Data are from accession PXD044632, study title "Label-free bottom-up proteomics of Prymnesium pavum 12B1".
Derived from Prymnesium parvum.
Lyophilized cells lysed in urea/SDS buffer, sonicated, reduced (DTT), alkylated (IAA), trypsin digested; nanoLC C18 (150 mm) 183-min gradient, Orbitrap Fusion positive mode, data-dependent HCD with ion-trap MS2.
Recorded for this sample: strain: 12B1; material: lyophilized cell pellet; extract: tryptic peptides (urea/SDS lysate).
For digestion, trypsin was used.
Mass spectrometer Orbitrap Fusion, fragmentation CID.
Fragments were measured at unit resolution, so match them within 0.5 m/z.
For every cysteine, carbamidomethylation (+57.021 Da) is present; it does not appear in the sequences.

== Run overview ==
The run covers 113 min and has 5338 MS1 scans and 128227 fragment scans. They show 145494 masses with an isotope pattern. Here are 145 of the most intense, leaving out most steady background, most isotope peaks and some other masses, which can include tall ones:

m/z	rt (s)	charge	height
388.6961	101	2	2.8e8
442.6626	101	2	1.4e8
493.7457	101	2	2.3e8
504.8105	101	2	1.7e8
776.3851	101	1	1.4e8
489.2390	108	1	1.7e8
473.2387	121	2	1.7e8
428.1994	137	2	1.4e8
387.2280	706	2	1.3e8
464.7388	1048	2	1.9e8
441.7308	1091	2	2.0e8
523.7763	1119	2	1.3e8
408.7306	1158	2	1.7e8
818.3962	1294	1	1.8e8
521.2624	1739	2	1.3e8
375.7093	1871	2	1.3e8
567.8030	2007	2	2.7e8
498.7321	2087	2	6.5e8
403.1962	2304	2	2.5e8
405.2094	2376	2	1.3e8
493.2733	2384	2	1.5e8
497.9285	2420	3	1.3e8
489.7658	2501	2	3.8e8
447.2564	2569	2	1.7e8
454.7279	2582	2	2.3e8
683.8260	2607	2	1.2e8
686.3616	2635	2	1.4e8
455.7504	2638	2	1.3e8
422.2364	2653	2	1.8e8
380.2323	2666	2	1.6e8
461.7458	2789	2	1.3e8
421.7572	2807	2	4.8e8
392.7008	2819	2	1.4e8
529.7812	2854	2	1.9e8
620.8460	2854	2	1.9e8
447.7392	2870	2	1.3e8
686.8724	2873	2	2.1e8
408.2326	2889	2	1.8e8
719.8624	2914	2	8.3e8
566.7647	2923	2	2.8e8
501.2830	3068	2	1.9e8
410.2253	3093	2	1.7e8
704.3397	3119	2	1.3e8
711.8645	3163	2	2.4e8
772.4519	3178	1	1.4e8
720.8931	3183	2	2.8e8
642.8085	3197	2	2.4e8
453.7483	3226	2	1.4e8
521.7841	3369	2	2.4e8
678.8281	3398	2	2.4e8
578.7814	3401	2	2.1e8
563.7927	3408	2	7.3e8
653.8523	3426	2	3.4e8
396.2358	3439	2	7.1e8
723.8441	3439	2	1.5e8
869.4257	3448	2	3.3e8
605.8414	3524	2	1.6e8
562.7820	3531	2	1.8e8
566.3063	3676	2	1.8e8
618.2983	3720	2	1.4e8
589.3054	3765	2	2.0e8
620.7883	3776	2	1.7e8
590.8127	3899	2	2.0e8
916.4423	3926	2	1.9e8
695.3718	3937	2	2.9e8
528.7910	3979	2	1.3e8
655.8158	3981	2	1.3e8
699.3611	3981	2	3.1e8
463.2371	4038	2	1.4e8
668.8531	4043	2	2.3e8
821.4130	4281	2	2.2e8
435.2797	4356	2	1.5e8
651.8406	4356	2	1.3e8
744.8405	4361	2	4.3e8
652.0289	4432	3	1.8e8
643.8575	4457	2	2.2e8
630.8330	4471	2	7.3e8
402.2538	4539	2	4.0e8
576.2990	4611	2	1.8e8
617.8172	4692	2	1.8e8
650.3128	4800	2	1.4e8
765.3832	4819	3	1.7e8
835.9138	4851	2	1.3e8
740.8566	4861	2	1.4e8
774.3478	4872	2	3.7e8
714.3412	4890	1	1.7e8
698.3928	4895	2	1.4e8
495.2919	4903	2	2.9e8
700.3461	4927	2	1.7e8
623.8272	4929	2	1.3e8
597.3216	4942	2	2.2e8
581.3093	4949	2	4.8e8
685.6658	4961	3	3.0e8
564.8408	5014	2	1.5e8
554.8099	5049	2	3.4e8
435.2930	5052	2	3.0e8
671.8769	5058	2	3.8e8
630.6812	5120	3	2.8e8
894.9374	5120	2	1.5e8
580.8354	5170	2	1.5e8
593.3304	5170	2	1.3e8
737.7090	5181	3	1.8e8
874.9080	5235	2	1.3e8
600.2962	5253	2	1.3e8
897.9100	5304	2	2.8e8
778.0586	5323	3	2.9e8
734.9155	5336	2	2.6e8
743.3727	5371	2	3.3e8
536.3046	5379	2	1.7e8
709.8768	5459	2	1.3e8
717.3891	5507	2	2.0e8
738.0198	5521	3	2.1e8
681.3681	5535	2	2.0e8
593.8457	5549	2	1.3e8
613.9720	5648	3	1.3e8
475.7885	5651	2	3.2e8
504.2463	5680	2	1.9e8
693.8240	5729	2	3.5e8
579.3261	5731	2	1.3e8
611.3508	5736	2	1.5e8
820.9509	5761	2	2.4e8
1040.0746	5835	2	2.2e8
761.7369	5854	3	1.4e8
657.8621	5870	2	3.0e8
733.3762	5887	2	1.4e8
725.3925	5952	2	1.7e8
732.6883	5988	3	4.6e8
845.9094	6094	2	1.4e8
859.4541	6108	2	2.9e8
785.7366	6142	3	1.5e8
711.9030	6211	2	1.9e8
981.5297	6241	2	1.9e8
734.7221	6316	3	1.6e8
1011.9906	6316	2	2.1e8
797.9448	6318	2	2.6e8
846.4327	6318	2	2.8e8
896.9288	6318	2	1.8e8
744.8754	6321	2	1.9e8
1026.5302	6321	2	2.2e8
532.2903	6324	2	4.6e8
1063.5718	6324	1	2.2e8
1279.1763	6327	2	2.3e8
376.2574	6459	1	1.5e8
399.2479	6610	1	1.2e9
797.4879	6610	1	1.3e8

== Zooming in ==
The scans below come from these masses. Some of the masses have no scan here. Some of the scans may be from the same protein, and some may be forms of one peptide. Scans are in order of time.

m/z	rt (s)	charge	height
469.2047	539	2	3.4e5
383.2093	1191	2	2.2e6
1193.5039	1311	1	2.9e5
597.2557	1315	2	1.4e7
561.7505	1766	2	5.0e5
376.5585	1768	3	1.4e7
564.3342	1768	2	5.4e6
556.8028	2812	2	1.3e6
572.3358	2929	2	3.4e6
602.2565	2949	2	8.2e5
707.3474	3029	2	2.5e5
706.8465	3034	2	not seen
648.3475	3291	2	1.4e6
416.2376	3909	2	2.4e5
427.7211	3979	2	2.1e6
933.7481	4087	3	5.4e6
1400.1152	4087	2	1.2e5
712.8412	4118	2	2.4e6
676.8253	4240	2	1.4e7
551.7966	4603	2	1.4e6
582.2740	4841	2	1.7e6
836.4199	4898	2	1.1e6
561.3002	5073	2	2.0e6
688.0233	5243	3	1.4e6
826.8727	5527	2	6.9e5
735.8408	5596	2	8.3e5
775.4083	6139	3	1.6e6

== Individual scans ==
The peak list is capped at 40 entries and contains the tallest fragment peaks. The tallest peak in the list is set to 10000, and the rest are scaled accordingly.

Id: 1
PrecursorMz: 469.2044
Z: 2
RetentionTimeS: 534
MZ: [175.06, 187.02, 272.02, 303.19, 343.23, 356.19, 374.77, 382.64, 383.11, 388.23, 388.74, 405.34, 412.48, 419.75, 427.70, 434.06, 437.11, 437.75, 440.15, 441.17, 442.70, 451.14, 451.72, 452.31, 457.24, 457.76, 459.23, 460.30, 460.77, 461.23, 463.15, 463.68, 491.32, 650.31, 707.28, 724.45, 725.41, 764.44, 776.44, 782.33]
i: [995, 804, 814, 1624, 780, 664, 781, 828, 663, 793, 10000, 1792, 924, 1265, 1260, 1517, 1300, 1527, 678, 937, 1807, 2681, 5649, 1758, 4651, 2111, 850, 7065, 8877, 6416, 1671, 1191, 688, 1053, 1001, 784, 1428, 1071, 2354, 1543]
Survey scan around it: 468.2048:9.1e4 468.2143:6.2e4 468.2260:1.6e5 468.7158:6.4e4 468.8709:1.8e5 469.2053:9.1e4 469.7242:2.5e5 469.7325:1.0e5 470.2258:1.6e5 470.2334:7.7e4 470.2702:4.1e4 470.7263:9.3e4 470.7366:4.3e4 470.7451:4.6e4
Best candidate: no peptide assigned

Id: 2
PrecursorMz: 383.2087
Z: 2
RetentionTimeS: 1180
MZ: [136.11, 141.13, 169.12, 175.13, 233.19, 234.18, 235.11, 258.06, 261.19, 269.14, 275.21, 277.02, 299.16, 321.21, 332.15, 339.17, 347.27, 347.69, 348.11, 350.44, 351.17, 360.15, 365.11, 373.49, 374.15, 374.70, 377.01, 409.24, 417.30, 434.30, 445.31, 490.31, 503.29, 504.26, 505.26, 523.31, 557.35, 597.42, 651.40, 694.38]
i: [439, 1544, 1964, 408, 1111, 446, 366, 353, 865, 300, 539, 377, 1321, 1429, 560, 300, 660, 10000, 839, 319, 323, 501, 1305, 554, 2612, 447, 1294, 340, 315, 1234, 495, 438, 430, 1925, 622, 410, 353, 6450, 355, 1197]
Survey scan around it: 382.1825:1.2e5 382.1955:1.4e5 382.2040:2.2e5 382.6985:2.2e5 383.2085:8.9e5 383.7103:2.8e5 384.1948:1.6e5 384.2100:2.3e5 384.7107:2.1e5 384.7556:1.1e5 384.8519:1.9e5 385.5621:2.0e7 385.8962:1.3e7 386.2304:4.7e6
Best candidate: APYISSK
Assignment confidence: 98%
Peak assignments:
- y6++, 347.69
- y5, 597.42
- prec-H2O++, 374.15
- b2, 169.12
- a2, 141.13
- y3, 321.21
- y5++, 299.16
- y4, 434.30
- y6, 694.38
- b3, 332.15
- b4, 445.31
- y2, 234.18
- Imm-Y, 136.11

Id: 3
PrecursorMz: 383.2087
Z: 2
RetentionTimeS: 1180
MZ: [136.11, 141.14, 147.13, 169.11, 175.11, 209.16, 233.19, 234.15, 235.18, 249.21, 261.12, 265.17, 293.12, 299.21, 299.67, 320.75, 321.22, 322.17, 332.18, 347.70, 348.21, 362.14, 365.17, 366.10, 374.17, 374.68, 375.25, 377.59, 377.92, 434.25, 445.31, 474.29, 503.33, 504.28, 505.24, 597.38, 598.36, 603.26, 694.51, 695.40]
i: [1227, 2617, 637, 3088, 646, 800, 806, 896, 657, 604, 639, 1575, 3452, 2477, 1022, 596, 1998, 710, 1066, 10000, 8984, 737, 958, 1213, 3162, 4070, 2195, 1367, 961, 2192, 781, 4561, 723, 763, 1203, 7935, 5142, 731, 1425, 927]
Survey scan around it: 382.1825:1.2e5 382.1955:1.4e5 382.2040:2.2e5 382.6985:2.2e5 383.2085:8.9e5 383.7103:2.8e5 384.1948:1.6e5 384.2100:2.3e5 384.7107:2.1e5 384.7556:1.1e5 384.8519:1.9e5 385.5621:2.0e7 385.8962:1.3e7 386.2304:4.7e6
Same precursor as scan 2 and at about the same time. Shared peaks include that scan's b4, y2, y3, y4, y5, y5++, y6 and y6++.
Best candidate: APYISSK
Assignment confidence: 99%
Peak assignments:
- y6++, 347.70
- y5, 597.38
- prec-H2O++, 374.17
- b2, 169.11
- a2, 141.14
- y5++, 299.21
- y4, 434.25
- y3, 321.22
- y6, 694.51
- Imm-Y, 136.11
- b3, 332.18
- y2, 234.15
- b4, 445.31
- a5, 504.28
- y1, 147.13

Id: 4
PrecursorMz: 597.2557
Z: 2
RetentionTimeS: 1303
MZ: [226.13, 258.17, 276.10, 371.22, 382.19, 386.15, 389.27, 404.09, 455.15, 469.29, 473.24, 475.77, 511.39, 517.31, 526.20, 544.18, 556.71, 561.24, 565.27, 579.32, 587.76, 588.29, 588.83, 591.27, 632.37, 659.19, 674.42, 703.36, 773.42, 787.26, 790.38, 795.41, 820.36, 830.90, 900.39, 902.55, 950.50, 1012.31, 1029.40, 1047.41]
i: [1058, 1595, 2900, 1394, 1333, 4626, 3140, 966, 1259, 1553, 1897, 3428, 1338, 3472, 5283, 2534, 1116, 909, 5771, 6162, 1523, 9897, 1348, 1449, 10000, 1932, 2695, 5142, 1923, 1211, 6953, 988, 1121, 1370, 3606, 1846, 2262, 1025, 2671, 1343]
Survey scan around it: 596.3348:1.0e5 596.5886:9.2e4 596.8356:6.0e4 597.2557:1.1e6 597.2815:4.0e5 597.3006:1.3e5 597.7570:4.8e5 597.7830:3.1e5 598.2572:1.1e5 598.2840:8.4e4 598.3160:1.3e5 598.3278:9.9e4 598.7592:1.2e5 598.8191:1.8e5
Best candidate: ENCSADQLEK
Assignment confidence: 99%
Peak assignments:
- y5, 632.37
- prec-H2O++, 588.29
- y7, 790.38
- y6, 703.36
- b3-H2O, 386.15
- b8-H2O, 900.39
- y4, 517.31
- y8++, 475.77
- y3, 389.27
- y2, 276.10
- b9-H2O, 1029.40
- b5-H2O, 544.18
- y8, 950.50
- b6-H2O, 659.19
- y7-NH3, 773.42
- b4-H2O, 473.24
- y2-H2O, 258.17
- y3-H2O, 371.22
- b9, 1047.41
- b7-H2O, 787.26
- b2-H2O, 226.13
- b3, 404.09

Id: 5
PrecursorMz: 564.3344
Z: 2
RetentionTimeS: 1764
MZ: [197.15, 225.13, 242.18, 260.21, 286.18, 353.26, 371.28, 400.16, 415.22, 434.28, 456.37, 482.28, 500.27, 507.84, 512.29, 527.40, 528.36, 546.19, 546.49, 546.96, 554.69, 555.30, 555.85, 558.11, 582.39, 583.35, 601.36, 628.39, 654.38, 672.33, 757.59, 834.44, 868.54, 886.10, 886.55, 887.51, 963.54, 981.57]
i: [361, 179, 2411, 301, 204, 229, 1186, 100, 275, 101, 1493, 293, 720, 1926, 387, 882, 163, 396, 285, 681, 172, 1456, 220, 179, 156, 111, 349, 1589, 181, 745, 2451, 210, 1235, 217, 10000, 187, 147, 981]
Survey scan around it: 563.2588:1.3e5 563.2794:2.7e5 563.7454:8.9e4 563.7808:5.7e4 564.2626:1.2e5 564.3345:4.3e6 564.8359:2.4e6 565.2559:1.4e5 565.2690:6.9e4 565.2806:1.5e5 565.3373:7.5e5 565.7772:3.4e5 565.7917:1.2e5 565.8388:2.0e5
Best candidate: LKEETAPVIK
Assignment confidence: 99%
Peak assignments:
- y8, 886.55
- y7, 757.59
- b2, 242.18
- y9++, 507.84
- y6, 628.39
- y4, 456.37
- prec-H2O++, 555.30
- b8, 868.54
- b3, 371.28
- b9, 981.57
- y5, 527.40
- b6, 672.33
- b4, 500.27
- b5, 601.36
- y2, 260.21
- b4-H2O, 482.28
- b3-H2O, 353.26
- y8 M+1, 887.51
- b6-H2O, 654.38
- y5 M+1, 528.36
- b9-H2O, 963.54

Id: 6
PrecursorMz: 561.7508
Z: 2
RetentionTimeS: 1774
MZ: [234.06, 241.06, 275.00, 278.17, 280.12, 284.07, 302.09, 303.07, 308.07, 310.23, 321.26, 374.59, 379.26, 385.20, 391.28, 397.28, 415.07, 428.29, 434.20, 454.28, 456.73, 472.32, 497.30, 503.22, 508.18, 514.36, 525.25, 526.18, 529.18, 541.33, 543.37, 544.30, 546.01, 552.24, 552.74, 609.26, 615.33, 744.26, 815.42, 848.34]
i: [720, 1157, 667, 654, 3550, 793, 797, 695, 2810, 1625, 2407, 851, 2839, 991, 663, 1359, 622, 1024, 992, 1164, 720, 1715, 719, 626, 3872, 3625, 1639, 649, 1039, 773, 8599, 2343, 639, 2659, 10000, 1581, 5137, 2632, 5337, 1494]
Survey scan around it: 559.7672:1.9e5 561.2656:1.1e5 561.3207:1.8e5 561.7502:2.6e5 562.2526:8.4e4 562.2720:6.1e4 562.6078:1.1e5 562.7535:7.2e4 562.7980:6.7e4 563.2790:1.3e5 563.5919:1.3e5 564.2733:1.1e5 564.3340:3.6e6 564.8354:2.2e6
Best candidate: CFAETPNQR
Assignment confidence: 99%
Peak assignments:
- prec-H2O++, 552.74
- y7, 815.42
- y5, 615.33
- b4, 508.18
- y4, 514.36
- a2, 280.12
- b3, 379.26
- b2, 308.07
- y6, 744.26
- b5, 609.26
- y4-NH3, 497.30

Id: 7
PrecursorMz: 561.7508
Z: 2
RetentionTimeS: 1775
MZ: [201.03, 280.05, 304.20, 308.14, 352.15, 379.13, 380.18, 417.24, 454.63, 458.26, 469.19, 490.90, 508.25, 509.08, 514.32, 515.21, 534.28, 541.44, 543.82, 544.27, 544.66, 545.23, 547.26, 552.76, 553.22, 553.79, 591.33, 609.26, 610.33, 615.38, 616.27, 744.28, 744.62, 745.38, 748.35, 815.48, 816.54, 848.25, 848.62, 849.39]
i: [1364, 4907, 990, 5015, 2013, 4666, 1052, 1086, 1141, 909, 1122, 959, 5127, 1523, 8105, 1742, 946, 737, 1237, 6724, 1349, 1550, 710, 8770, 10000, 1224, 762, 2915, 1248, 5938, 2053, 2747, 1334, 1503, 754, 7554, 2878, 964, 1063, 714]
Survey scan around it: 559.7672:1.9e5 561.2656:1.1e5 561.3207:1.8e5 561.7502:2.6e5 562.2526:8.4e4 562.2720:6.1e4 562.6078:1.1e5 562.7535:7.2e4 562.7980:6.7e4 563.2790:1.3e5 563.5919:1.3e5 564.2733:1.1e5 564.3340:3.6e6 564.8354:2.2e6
Same precursor as scan 6 and at about the same time. Shared peaks include scan 6's b2, b3, b4, b5, y4, y5, y6 and y7.
Best candidate: CFAETPNQR
Assignment confidence: 99%
Peak assignments:
- prec-H2O++, 553.22
- y4, 514.32
- y7, 815.48
- y5, 615.38
- b4, 508.25
- b2, 308.14
- a2, 280.05
- b3, 379.13
- b5, 609.26
- y7 M+1, 816.54
- y6, 744.28
- y5 M+1, 616.27
- y4 M+1, 515.21
- b4 M+1, 509.08
- b5 M+1, 610.33
- y3, 417.24
- b3 M+1, 380.18
- b5-H2O, 591.33

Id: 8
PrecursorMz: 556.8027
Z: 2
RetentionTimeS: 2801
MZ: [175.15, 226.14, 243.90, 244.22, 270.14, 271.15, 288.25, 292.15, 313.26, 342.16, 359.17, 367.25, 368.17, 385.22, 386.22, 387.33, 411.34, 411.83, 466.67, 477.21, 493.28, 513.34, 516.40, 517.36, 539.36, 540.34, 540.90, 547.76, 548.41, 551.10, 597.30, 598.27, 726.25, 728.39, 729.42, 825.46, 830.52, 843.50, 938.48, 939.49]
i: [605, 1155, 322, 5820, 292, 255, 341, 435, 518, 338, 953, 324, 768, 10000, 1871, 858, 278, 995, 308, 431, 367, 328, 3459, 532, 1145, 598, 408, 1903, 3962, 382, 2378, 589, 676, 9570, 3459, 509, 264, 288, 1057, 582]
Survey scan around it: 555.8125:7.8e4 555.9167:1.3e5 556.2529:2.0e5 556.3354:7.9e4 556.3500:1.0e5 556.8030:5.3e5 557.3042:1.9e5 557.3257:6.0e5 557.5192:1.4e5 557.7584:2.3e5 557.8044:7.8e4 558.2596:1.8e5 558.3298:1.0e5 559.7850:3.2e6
Best candidate: RLDPDEVIR
Assignment confidence: 99%
Peak assignments:
- b3, 385.22
- y6, 728.39
- y4, 516.40
- y6 M+1, 729.42
- b5, 597.30
- prec-H2O++, 547.76
- b3 M+1, 386.22
- b8, 938.48
- b3-NH3, 368.17
- b6, 726.25
- y1, 175.15
- b5 M+1, 598.27
- y4 M+1, 517.36
- y2, 288.25
- b3-H2O, 367.25
- y7, 843.50

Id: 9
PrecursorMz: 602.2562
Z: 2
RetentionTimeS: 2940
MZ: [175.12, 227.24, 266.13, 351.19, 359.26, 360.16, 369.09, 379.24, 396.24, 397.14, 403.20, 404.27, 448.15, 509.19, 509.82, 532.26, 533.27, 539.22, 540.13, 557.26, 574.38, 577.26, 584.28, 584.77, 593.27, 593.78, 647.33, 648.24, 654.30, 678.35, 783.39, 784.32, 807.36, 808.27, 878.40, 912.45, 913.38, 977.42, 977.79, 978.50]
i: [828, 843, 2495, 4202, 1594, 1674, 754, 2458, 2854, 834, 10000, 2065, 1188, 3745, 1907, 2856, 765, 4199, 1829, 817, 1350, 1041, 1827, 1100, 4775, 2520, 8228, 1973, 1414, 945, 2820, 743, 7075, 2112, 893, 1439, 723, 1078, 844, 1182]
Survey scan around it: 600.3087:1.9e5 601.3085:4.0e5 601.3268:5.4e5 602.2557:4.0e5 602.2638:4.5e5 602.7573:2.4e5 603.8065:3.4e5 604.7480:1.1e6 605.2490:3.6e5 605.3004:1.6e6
Best candidate: EGPLCDEPMR
Assignment confidence: 99%
Peak assignments:
- y3, 403.20
- y5, 647.33
- y6, 807.36
- prec-H2O++, 593.27
- b5-H2O, 539.22
- y8++, 509.19
- y4, 532.26
- b7-H2O, 783.39
- b3-H2O, 266.13
- b4-H2O, 379.24
- y6 M+1, 808.27
- y3 M+1, 404.27
- y5 M+1, 648.24
- b5-H2O M+1, 540.13
- b6-H2O, 654.30
- y1, 175.12
- b5, 557.26
- y4 M+1, 533.27
- a4, 369.09
- b7-H2O M+1, 784.32

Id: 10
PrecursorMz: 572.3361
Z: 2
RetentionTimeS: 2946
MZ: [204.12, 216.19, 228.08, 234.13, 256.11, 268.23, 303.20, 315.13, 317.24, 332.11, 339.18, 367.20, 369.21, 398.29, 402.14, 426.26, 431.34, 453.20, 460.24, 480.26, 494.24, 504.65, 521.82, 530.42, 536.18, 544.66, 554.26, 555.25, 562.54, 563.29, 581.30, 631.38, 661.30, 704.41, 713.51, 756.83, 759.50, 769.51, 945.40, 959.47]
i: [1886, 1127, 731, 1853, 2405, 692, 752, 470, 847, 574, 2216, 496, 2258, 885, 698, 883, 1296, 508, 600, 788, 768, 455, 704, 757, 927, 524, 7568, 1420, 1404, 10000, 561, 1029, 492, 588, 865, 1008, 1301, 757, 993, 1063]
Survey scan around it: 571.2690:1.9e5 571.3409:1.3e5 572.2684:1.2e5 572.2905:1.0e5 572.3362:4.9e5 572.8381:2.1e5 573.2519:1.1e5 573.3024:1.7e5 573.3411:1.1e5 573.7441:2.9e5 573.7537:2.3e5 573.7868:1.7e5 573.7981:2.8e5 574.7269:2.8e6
Best candidate: LATVQTVVQGK
Assignment confidence: 99%
Peak assignments:
- prec-H2O++, 563.29
- y2, 204.12
- y7, 759.50
- y4, 431.34
- y9, 959.47
- y6, 631.38
- b7, 713.51
- y9++, 480.26
- y5, 530.42
- b3-H2O, 268.23
- y3, 332.11
- b4-H2O, 367.20
- y3-NH3, 315.13

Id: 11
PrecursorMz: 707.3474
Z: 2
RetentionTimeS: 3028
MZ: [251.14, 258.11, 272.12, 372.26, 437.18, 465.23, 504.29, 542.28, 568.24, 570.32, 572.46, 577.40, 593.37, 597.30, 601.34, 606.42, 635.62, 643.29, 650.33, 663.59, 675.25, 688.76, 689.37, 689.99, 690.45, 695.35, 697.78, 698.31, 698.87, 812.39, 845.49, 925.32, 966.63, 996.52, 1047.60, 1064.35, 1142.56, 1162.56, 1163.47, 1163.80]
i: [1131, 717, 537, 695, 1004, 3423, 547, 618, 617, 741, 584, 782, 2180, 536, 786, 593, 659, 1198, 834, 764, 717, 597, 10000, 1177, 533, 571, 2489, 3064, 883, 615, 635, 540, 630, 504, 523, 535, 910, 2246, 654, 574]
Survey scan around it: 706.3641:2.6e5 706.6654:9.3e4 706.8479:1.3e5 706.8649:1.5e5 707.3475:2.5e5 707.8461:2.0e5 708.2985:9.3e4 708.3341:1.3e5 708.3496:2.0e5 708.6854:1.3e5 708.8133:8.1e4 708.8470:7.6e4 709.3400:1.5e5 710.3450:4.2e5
Best candidate: IHDSDMLLANGAR as its M+1 isotope
Assignment confidence: 99%
Peak assignments:
- prec-H2O++, 698.31
- y11, 1162.56
- b2, 251.14
- y12++, 650.33
- y6, 601.34
- y11 M+1, 1163.47
- y8, 845.49
- b5, 568.24
- b7, 812.39
- b8, 925.32
- y10, 1047.60
- b9, 996.52

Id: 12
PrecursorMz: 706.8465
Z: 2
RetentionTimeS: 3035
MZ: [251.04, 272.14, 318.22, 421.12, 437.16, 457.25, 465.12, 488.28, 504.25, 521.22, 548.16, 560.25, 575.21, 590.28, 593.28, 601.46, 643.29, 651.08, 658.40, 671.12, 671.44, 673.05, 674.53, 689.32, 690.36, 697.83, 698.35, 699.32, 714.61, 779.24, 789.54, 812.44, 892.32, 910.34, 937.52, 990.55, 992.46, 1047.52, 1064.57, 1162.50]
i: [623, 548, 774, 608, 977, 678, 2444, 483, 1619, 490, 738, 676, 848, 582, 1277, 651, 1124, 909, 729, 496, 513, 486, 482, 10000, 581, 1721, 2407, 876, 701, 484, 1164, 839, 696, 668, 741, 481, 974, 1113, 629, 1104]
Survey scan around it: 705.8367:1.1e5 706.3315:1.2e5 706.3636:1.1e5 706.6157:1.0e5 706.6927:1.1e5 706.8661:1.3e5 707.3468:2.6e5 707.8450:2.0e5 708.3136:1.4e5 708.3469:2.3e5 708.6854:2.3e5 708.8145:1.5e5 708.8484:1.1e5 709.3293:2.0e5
Best candidate: IHDSDMLLANGAR
Assignment confidence: 90%
Peak assignments:
- prec-H2O++, 697.83
- y10, 1047.52
- y11, 1162.50
- b6, 699.32
- b7, 812.44
- y7, 714.61
- y6, 601.46
- b2, 251.04
- y5, 488.28

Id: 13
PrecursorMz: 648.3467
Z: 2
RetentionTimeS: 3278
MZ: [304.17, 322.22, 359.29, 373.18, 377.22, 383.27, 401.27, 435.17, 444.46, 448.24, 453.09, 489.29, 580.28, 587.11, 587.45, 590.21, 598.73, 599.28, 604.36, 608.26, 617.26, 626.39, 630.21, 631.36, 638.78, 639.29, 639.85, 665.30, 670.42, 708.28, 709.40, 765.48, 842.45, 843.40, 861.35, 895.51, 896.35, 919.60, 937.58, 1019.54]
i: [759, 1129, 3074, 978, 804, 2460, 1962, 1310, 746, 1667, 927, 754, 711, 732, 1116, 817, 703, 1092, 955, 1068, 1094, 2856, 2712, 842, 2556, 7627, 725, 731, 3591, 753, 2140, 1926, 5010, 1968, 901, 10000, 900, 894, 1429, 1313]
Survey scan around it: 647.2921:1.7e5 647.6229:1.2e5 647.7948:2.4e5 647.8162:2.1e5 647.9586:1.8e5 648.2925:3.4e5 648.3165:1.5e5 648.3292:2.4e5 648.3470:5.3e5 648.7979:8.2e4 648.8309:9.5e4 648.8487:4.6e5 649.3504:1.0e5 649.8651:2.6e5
Best candidate: LASEPGAPTLPSR
Assignment confidence: 75%
Peak assignments:
- y9, 895.51
- prec-H2O++, 639.29
- y6, 670.42
- y3, 359.29
- b7, 626.39
- b4-H2O, 383.27
- b4, 401.27
- y9++, 448.24
- b10, 937.58
- a4, 373.18
- y9 M+1, 896.35
- b10-H2O, 919.60

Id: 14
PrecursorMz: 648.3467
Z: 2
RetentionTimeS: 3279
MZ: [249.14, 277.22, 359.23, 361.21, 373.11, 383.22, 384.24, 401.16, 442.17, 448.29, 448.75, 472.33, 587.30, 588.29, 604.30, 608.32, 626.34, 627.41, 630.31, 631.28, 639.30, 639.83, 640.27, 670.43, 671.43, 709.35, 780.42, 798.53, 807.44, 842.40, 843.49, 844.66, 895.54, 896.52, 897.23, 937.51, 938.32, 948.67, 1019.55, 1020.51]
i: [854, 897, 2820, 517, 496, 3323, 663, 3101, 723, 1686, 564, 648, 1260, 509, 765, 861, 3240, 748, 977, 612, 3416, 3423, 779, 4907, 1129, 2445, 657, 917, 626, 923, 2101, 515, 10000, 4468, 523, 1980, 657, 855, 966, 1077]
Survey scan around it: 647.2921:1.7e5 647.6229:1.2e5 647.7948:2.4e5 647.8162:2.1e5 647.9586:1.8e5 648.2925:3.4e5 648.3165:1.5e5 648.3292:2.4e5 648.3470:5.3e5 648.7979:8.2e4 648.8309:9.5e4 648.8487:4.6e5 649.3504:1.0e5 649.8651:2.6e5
Best candidate: LASEPGAPTLPSR
Assignment confidence: 90%
Peak assignments:
- y9, 895.54
- y6, 670.43
- y9 M+1, 896.52
- prec-H2O++, 639.83
- b4-H2O, 383.22
- b7, 626.34
- b4, 401.16
- y3, 359.23
- b10, 937.51
- y9++, 448.29
- y6 M+1, 671.43
- y8, 798.53
- b7-H2O, 608.32
- b7 M+1, 627.41
- b10 M+1, 938.32
- y8-H2O, 780.42
- y4, 472.33
- b9-NH3, 807.44
- a4, 373.11

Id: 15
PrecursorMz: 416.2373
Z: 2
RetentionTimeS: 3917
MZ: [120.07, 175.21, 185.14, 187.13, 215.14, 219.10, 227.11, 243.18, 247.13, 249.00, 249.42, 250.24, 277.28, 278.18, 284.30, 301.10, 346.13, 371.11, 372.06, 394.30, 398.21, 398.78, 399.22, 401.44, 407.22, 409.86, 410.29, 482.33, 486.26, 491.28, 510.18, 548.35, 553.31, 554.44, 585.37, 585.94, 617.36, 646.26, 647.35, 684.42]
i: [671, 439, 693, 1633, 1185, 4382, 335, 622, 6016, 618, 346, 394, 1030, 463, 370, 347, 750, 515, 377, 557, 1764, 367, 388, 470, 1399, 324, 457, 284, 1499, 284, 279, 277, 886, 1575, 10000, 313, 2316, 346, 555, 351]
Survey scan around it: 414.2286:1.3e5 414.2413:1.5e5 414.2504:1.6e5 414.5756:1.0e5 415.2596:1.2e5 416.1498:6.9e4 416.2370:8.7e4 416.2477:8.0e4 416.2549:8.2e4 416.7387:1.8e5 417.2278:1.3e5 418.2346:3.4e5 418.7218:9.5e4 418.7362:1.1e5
Best candidate: FVVDVPR
Assignment confidence: 95%
Peak assignments:
- y5, 585.37
- b2, 247.13
- a2, 219.10
- y4, 486.26
- prec-H2O++, 407.22
- b3, 346.13
- y3, 371.11
- y1, 175.21
- y6, 684.42

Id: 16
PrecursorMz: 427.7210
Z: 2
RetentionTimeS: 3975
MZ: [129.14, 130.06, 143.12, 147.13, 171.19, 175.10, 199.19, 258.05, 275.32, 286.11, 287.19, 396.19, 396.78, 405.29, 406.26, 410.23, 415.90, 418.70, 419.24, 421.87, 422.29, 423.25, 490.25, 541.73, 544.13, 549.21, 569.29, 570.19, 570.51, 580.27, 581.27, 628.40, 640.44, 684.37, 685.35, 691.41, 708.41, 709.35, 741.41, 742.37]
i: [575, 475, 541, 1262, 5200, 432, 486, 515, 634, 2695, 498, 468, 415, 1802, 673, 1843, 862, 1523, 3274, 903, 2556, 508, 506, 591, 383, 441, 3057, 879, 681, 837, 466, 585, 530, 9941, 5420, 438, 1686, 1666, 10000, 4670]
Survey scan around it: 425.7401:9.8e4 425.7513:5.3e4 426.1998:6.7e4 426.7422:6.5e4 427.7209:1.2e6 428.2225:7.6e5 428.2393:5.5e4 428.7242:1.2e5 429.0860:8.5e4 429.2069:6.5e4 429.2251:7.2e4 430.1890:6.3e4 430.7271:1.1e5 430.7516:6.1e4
Best candidate: LGDFFQK
Assignment confidence: 99%
Peak assignments:
- y6, 741.41
- y5, 684.37
- y5 M+1, 685.35
- b2, 171.19
- y6 M+1, 742.37
- y4, 569.29
- b3, 286.11
- y3, 422.29
- y3-NH3 or a4, 405.29
- b6, 708.41
- prec-H2O++, 418.70
- y1, 147.13
- y4 M+1, 570.19
- b5, 580.27
- y2, 275.32
- y1-H2O, 129.14
- a2, 143.12
- y3 M+1, 423.25
- b6-NH3, 691.41

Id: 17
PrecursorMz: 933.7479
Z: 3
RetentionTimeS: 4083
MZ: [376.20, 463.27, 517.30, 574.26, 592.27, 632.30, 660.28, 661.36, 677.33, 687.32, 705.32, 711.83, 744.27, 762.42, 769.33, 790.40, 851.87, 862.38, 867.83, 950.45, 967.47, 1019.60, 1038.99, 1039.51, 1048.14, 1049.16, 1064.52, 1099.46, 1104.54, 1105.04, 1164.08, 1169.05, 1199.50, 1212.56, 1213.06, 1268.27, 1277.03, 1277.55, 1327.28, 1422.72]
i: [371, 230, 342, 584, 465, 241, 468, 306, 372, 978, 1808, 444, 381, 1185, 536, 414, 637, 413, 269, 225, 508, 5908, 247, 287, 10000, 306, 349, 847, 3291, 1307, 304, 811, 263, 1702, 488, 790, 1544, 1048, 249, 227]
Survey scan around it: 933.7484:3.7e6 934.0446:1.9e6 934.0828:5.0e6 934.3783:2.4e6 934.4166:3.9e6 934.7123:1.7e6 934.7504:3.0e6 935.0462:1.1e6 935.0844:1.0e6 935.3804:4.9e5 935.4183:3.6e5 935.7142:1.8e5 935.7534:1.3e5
Compared with scan 4, this peptide measures about 1605.73 Da heavier. Shared peaks include scan 4's y4, y5, y7 and y8.
Best candidate: FVESELGPGCSVDTKENCSADQLEK
Assignment confidence: 99%
Peak assignments:
- y19++, 1048.14
- y18++, 1019.60
- y20++, 1104.54
- b6, 705.32
- y22++, 1212.56
- y23++, 1277.03
- b7, 762.42
- b6-H2O, 687.32
- y21++, 1169.05
- y23+++, 851.87
- b5-H2O, 574.26
- y13++, 769.33
- b5, 592.27
- y12++, 711.83
- y7, 790.40
- y15++, 862.38
- b7-H2O, 744.27
- a6, 677.33
- b3, 376.20
- y9, 1064.52
- y4, 517.30
- y19-H2O++, 1038.99
- y5, 632.30
- b4, 463.27
- y12, 1422.72
- y8, 950.45

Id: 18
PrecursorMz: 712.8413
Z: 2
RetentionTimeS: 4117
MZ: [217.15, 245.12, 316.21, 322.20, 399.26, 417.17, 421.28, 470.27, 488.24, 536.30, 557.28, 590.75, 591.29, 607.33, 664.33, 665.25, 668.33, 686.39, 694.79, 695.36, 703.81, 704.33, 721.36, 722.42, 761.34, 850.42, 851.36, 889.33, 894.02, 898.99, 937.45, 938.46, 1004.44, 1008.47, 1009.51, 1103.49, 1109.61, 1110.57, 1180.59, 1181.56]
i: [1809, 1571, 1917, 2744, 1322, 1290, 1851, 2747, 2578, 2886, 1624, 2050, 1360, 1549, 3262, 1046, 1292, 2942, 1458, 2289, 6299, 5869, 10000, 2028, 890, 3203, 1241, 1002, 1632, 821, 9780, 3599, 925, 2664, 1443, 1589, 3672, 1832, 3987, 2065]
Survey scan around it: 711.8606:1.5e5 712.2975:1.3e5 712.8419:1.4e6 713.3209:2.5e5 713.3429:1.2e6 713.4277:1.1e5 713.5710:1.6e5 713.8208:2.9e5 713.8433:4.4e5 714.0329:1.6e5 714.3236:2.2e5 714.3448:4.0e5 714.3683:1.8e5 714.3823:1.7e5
Best candidate: MIATASEGGADVFR
Assignment confidence: 99%
Peak assignments:
- y7, 721.36
- y9, 937.45
- prec-H2O++, 703.81
- y12, 1180.59
- y11, 1109.61
- y9 M+1, 938.46
- y6, 664.33
- y8, 850.42
- b7-H2O, 686.39
- y4, 536.30
- b5-H2O, 470.27
- y2, 322.20
- y10, 1008.47
- b5, 488.24
- y12 M+1, 1181.56
- y12++, 590.75
- y7 M+1, 722.42
- b3, 316.21
- y3, 421.28
- y11 M+1, 1110.57
- a2, 217.15
- b6-H2O, 557.28
- b12, 1103.49
- b2, 245.12
- y5, 607.33
- y10 M+1, 1009.51
- b4-H2O, 399.26
- b4, 417.17
- y8 M+1, 851.36
- y6 M+1, 665.25
- b10, 889.33
- b11, 1004.44
- b8, 761.34

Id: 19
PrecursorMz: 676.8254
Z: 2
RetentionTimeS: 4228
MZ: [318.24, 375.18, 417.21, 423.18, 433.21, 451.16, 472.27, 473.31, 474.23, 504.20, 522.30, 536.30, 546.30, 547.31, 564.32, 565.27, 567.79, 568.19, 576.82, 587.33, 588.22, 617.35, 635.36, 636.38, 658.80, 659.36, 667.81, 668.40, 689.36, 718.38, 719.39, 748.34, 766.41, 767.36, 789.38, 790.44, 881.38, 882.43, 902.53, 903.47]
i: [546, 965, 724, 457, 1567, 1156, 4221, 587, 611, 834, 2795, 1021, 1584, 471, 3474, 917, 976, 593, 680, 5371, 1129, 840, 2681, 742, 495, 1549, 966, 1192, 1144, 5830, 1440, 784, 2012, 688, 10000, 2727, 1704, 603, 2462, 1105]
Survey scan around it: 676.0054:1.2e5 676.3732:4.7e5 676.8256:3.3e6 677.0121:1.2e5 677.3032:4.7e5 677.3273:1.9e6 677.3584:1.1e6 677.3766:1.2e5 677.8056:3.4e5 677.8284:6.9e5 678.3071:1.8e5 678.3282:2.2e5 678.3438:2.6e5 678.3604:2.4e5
Best candidate: LSSYIAMDPAER
Assignment confidence: 99%
Peak assignments:
- y7, 789.38
- y6, 718.38
- y5, 587.33
- y4, 472.27
- b5, 564.32
- y7 M+1, 790.44
- b6, 635.36
- y8, 902.53
- b7, 766.41
- b8, 881.38
- b5-H2O, 546.30
- b4-H2O, 433.21
- y6 M+1, 719.39
- b4, 451.16
- y5 M+1, 588.22
- y8 M+1, 903.47
- a5, 536.30
- prec-H2O++, 667.81
- y3, 375.18
- b5 M+1, 565.27
- b6-H2O, 617.35
- b7-H2O, 748.34
- b6 M+1, 636.38
- b7 M+1, 767.36
- y10++, 576.82
- b8 M+1, 882.43
- y4 M+1, 473.31
- a4, 423.18

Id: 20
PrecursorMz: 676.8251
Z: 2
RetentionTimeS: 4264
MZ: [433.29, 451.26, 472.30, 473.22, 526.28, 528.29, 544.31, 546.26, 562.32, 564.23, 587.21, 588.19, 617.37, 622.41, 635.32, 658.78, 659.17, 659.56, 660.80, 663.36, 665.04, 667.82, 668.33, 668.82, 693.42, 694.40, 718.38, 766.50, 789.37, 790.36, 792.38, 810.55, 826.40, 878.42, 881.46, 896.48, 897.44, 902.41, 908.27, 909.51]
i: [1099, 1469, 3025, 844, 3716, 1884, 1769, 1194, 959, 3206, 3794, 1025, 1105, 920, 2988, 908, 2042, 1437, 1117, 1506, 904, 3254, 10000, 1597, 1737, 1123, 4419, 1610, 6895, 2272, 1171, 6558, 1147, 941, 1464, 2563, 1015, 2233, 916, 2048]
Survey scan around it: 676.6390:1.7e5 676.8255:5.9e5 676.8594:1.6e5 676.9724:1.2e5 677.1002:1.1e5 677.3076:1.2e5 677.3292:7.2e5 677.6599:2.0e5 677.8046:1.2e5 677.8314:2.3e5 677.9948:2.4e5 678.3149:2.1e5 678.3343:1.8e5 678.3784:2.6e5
Same precursor as scan 19. Shared peaks include scan 19's b6, b7, b8, y4, y5, y6, y7 and y8.
Best candidate: LSSYIAMDPAER
Assignment confidence: 90%
Peak assignments:
- y7, 789.37
- y6, 718.38
- y5, 587.21
- prec-H2O++, 667.82
- b5, 564.23
- y4, 472.30
- b6, 635.32
- y7 M+1, 790.36
- y8, 902.41
- b7, 766.50
- b4, 451.26
- b8, 881.46
- b5-H2O, 546.26
- b6-H2O, 617.37
- b4-H2O, 433.29
- y5 M+1, 588.19
- y4 M+1, 473.22

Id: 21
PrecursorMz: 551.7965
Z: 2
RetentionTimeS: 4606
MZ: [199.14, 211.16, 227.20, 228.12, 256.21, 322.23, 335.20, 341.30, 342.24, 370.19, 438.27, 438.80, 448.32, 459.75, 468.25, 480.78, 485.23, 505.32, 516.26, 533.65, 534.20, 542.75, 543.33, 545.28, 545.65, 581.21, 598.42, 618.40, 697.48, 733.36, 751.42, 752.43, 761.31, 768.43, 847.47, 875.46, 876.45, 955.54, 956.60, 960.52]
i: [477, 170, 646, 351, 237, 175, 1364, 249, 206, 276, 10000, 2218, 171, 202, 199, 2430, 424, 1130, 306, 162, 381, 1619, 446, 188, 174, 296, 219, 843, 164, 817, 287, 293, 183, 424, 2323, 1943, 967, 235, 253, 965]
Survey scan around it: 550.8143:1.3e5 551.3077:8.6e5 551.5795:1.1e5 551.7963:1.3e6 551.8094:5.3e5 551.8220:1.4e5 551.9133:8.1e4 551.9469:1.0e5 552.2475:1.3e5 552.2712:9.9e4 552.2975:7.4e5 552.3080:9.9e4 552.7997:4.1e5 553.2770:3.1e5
Best candidate: AALNDLGIGMK
Assignment confidence: 99%
Peak assignments:
- y9++, 480.78
- y8, 847.47
- prec-H2O++, 542.75
- y3, 335.20
- y5, 505.32
- y9, 960.52
- y6, 618.40
- y7, 733.36
- b5, 485.23
- b8, 768.43
- y10++, 516.26
- b6-NH3, 581.21
- b8-NH3, 751.42
- b4, 370.19
- b10, 956.60
- b3, 256.21
- b6, 598.42
- b5-NH3, 468.25
- y4, 448.32

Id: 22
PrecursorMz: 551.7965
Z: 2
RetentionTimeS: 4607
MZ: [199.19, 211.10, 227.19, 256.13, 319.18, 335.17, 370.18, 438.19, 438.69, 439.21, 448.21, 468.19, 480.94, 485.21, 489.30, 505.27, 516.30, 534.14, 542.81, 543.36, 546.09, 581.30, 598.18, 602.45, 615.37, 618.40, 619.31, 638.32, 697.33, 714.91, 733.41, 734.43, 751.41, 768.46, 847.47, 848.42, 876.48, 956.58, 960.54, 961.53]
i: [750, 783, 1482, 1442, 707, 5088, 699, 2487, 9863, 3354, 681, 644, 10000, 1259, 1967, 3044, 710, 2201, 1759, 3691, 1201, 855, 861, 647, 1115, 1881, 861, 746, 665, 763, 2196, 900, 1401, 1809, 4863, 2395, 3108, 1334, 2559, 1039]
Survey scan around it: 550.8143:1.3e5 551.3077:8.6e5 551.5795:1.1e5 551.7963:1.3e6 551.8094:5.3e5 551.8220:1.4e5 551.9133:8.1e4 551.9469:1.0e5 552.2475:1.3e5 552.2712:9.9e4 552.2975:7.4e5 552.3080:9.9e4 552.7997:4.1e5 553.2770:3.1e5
The same precursor as scan 21 and at about the same time. The peaks in common include scan 21's y4, y5, y6, y7, y8, y9, y9++ and y10++.
Best candidate: AALNDLGIGMK
Assignment confidence: 99%
Peak assignments:
- y9++, 480.94
- y3, 335.17
- y8, 847.47
- y5, 505.27
- y9, 960.54
- y8 M+1, 848.42
- y7, 733.41
- y6, 618.40
- b8, 768.46
- prec-H2O++, 542.81
- b3, 256.13
- b8-NH3, 751.41
- b10, 956.58
- b5, 485.21
- y9 M+1, 961.53
- y7 M+1, 734.43
- y6 M+1, 619.31
- b6-NH3, 581.30
- b7-NH3, 638.32
- y10++, 516.30
- b4, 370.18
- y4, 448.21
- b5-NH3, 468.19

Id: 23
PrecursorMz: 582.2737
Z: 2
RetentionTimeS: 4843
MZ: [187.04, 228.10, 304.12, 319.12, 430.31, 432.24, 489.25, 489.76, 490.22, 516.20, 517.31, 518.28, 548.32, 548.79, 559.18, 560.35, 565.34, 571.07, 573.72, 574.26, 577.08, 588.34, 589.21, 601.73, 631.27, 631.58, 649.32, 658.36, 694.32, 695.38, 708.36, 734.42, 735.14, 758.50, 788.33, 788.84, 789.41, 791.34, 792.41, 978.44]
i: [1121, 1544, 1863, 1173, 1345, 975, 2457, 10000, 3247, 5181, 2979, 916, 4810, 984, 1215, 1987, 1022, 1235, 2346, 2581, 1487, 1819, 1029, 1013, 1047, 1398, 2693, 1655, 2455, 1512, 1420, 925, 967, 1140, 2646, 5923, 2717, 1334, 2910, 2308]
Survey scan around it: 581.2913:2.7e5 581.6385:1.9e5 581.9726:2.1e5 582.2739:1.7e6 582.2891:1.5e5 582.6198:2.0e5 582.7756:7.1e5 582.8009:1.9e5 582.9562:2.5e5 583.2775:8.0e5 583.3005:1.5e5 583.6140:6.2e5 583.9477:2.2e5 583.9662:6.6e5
Best candidate: SVWGFAPDER
Assignment confidence: 99%
Peak assignments:
- y4, 516.20
- y8++, 489.25
- y2, 304.12
- b5, 577.08
- b4, 430.31
- y7, 791.34
- b5-H2O, 559.18
- b2, 187.04
- y6, 734.42

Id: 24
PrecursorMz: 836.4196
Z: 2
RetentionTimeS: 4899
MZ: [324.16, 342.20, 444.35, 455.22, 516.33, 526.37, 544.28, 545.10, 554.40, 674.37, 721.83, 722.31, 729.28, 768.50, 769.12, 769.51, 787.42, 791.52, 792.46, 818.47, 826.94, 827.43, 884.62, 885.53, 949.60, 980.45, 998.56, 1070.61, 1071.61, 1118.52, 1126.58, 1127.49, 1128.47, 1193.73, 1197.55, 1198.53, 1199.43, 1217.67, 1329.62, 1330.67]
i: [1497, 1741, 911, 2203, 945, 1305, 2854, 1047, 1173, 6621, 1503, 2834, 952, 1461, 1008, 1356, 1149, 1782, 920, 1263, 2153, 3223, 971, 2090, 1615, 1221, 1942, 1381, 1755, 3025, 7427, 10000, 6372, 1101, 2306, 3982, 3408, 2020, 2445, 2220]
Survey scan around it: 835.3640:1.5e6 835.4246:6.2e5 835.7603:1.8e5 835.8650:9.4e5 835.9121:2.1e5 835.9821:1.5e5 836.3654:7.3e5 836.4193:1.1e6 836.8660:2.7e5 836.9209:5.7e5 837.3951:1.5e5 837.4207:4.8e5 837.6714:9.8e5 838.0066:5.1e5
Best candidate: GANVLVDDTLPSEVDK
Assignment confidence: 90%
Peak assignments:
- y6, 674.37
- prec-H2O++, 827.43
- y10, 1118.52
- y12, 1330.67
- b5, 455.22
- b9, 885.53
- y11, 1217.67
- b10, 998.56
- b4, 342.20
- b4-H2O, 324.16
- a6, 526.37
- b10-H2O, 980.45
- b6, 554.40
- y7, 787.42

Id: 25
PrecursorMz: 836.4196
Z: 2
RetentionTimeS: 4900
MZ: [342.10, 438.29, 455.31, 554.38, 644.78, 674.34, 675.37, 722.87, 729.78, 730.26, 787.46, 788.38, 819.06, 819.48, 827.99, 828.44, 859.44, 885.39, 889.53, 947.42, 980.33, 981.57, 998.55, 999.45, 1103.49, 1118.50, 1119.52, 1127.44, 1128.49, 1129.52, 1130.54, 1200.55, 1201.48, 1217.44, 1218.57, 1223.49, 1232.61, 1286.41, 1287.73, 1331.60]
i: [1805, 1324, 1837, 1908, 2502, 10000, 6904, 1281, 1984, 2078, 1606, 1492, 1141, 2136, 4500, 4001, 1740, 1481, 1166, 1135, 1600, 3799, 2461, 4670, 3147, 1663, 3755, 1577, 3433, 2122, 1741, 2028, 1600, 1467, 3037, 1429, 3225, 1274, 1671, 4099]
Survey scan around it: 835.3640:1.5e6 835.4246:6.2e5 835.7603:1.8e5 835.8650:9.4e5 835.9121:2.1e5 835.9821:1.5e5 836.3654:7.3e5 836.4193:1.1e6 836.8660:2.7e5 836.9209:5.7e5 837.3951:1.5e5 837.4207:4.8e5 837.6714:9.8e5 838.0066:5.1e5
Same precursor as scan 24 and at about the same time. The peaks in common include that scan's b4, b5, b6, b9, b10, y6, y7 and y10.
Best candidate: GANVLVDDTLPSEVDK
Assignment confidence: 90%
Peak assignments:
- y6, 674.34
- b10-NH3, 981.57
- b10, 998.55
- y11-NH3, 1200.55
- b6, 554.38
- b5, 455.31
- b4, 342.10
- y10, 1118.50
- y7, 787.46
- y11-NH3 M+1, 1201.48
- b9, 885.39
- b5-NH3, 438.29

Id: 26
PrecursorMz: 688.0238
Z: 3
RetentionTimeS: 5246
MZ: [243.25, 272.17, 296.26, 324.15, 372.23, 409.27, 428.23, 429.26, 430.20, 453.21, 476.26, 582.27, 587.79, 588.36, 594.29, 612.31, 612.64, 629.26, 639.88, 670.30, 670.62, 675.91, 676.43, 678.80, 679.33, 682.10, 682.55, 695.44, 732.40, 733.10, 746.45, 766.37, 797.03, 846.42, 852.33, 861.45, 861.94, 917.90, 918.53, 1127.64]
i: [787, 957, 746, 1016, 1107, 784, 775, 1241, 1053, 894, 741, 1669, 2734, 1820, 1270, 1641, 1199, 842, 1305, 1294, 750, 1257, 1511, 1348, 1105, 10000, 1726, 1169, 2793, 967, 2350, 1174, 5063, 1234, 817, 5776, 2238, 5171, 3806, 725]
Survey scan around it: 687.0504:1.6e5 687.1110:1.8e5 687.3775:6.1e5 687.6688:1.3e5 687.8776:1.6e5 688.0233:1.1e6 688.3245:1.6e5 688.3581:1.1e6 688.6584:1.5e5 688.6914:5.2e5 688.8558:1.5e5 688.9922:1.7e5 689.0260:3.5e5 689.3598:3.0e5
Best candidate: QVIEEVNTVVNAATGGAHPR
Assignment confidence: 99%
Peak assignments:
- prec-H2O+++, 682.10
- y17++, 861.45
- y18++, 917.90
- y16++, 797.03
- y15++, 732.40
- b5-NH3, 582.27
- y18+++, 612.31
- a6, 670.30
- y6, 594.29
- y8, 766.37
- y7, 695.44
- b3-NH3, 324.15
- y2, 272.17
- b4-NH3, 453.21
- y3, 409.27
- y10++, 476.26

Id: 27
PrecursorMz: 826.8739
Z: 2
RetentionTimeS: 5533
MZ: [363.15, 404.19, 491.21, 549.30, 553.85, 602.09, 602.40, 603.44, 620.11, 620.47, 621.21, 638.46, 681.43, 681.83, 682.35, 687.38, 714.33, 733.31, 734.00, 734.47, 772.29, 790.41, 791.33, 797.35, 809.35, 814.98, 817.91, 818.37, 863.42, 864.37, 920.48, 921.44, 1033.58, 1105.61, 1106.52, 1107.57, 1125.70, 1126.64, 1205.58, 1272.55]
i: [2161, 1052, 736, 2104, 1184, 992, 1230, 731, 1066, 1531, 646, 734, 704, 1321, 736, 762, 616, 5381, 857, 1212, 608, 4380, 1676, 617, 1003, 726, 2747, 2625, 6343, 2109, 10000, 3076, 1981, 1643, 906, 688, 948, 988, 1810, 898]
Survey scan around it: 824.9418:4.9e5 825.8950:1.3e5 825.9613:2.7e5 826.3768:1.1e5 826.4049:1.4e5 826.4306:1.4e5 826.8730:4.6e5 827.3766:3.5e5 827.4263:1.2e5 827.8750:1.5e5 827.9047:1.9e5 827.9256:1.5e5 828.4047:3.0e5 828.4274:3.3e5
Best candidate: (fo)-FVESELGPGCSVDTK
Assignment confidence: 85%
Peak assignments:
- y9, 920.48
- y8, 863.42
- b6, 733.31
- b7, 790.41
- y9 M+1, 921.44
- prec-H2O++, 817.91
- y3, 363.15
- y8 M+1, 864.37
- y5, 549.30
- y10, 1033.58
- b7 M+1, 791.33
- b5, 620.47
- b5-H2O, 602.40
- b3, 404.19
- b12-H2O, 1272.55
- b4, 491.21
- b7-H2O, 772.29

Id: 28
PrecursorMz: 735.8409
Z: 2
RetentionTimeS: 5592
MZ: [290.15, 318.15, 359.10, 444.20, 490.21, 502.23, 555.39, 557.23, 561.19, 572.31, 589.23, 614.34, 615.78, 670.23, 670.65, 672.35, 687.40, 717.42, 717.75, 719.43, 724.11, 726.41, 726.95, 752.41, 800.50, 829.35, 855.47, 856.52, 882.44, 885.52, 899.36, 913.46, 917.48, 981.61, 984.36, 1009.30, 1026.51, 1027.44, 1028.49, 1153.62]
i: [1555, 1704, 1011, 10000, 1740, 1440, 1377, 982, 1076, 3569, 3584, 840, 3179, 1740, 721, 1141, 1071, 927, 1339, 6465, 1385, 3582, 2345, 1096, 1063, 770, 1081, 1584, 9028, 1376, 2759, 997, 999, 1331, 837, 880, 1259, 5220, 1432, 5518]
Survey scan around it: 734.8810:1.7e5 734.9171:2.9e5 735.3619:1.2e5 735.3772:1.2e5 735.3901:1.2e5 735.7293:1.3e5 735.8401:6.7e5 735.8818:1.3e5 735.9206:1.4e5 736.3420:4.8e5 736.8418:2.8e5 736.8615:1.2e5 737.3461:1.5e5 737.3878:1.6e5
Best candidate: MWGDVYFQPATR
Assignment confidence: 99%
Peak assignments:
- y4, 444.20
- y7, 882.44
- y6, 719.43
- y10, 1153.62
- b8, 1027.44
- b5, 589.23
- prec-H2O++, 726.41
- y5, 572.31
- b7, 899.36
- b4, 490.21
- b2, 318.15
- a2, 290.15
- b8 M+1, 1028.49
- y5-NH3, 555.39
- y8, 981.61
- b6, 752.41
- a5, 561.19
- y11++, 670.65

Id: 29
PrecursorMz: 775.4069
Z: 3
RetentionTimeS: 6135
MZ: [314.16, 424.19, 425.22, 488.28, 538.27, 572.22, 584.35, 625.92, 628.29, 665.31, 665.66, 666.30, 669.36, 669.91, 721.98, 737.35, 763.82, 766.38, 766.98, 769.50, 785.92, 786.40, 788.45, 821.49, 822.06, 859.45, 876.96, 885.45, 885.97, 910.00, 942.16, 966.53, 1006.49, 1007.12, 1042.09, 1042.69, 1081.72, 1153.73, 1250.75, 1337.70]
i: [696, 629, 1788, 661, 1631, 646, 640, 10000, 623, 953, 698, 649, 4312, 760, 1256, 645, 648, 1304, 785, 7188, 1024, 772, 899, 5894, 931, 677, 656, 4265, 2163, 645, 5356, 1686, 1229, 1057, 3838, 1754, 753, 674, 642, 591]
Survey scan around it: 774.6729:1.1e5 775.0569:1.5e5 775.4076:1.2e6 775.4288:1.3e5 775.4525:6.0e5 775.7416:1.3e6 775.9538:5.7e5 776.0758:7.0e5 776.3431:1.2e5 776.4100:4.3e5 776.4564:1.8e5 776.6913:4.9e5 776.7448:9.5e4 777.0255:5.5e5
Best candidate: QLAELQAQLQAAEAAGKDELAR
Assignment confidence: 99%
Peak assignments:
- y16++, 821.49
- y18++, 942.16
- y17++, 885.45
- y20++, 1042.09
- b4-NH3, 425.22
- b5-NH3, 538.27
- y14++, 721.98
- y19++, 1006.49
- y15++, 785.92
- y13++ or b6-H2O, 665.31
- y7, 788.45
- y8, 859.45
- y4, 488.28
- b7-NH3, 737.35
- b18-H2O++, 910.00
- b4-H2O, 424.19

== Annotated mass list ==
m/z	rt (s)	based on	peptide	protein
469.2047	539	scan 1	unlabelled	-
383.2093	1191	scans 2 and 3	APYISSK	RNA helicase (A0AB34JBI8)
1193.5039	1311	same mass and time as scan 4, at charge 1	ENCSADQLEK	Thioredoxin domain-containing protein (A0AB34JY72)
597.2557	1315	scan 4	ENCSADQLEK	Thioredoxin domain-containing protein (A0AB34JY72)
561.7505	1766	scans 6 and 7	CFAETPNQR	Tr-type G domain-containing protein (A0AB34JAH3)
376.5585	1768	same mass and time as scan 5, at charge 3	LKEETAPVIK	Thioredoxin domain-containing protein (A0AB34JY72)
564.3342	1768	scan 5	LKEETAPVIK	Thioredoxin domain-containing protein (A0AB34JY72)
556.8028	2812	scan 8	RLDPDEVIR	RNA helicase (A0AB34JBI8)
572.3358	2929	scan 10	LATVQTVVQGK	aspartate--tRNA ligase (A0AB34II90)
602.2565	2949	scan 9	EGPLCDEPMR	Tr-type G domain-containing protein (A0AB34JAH3)
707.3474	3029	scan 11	IHDSDMLLANGAR as its M+1 isotope	aspartate--tRNA ligase (A0AB34II90)
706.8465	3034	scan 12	IHDSDMLLANGAR	aspartate--tRNA ligase (A0AB34II90)
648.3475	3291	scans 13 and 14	LASEPGAPTLPSR	aspartate--tRNA ligase (A0AB34II90)
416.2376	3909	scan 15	FVVDVPR	TPM domain-containing protein (A0AB34INR7)
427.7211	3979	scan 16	LGDFFQK	Tr-type G domain-containing protein (A0AB34JAH3)
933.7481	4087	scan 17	FVESELGPGCSVDTKENCSADQLEK	Thioredoxin domain-containing protein (A0AB34JY72)
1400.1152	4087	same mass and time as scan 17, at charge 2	FVESELGPGCSVDTKENCSADQLEK	Thioredoxin domain-containing protein (A0AB34JY72)
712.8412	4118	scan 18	MIATASEGGADVFR	aspartate--tRNA ligase (A0AB34II90)
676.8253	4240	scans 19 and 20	LSSYIAMDPAER	Thioredoxin domain-containing protein (A0AB34JY72)
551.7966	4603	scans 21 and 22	AALNDLGIGMK	Tr-type G domain-containing protein (A0AB34JAH3)
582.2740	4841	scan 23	SVWGFAPDER	Tr-type G domain-containing protein (A0AB34JAH3)
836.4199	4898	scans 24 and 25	GANVLVDDTLPSEVDK	Tr-type G domain-containing protein (A0AB34JAH3)
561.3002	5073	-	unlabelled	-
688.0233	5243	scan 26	QVIEEVNTVVNAATGGAHPR	Tr-type G domain-containing protein (A0AB34JAH3)
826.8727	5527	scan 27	(fo)-FVESELGPGCSVDTK	Thioredoxin domain-containing protein (A0AB34JY72)
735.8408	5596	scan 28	MWGDVYFQPATR	Tr-type G domain-containing protein (A0AB34JAH3)
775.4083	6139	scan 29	QLAELQAQLQAAEAAGKDELAR	aspartate--tRNA ligase (A0AB34II90)

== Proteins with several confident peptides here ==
- Scans 2, 3 and 8: 2 peptides of RNA helicase (AB1Y20_002376, A0AB34JBI8). These scans cover residues 289-297 and 770-776 of its 1274 residues.
- Scans 4, 5, 17, 19, 20 and 27: 5 peptides of Thioredoxin domain-containing protein (AB1Y20_015587, A0AB34JY72). These scans cover residues 69-105 and 144-153 of its 172 residues.
- Scans 6, 7, 9, 16, 21, 22, 23, 24, 25, 26 and 28: 8 peptides of Tr-type G domain-containing protein (AB1Y20_002218, A0AB34JAH3). These scans cover residues 307-326, 370-381, 421-431, 702-710, 742-748, 759-784 and 804-813 of its 1001 residues.
- Scans 10, 11, 12, 14, 18 and 29: 5 peptides of aspartate--tRNA ligase (AB1Y20_013434, A0AB34II90). These scans cover residues 44-56, 213-223, 347-360, 490-511 and 600-612 of its 669 residues. Scan 13 may belong here too.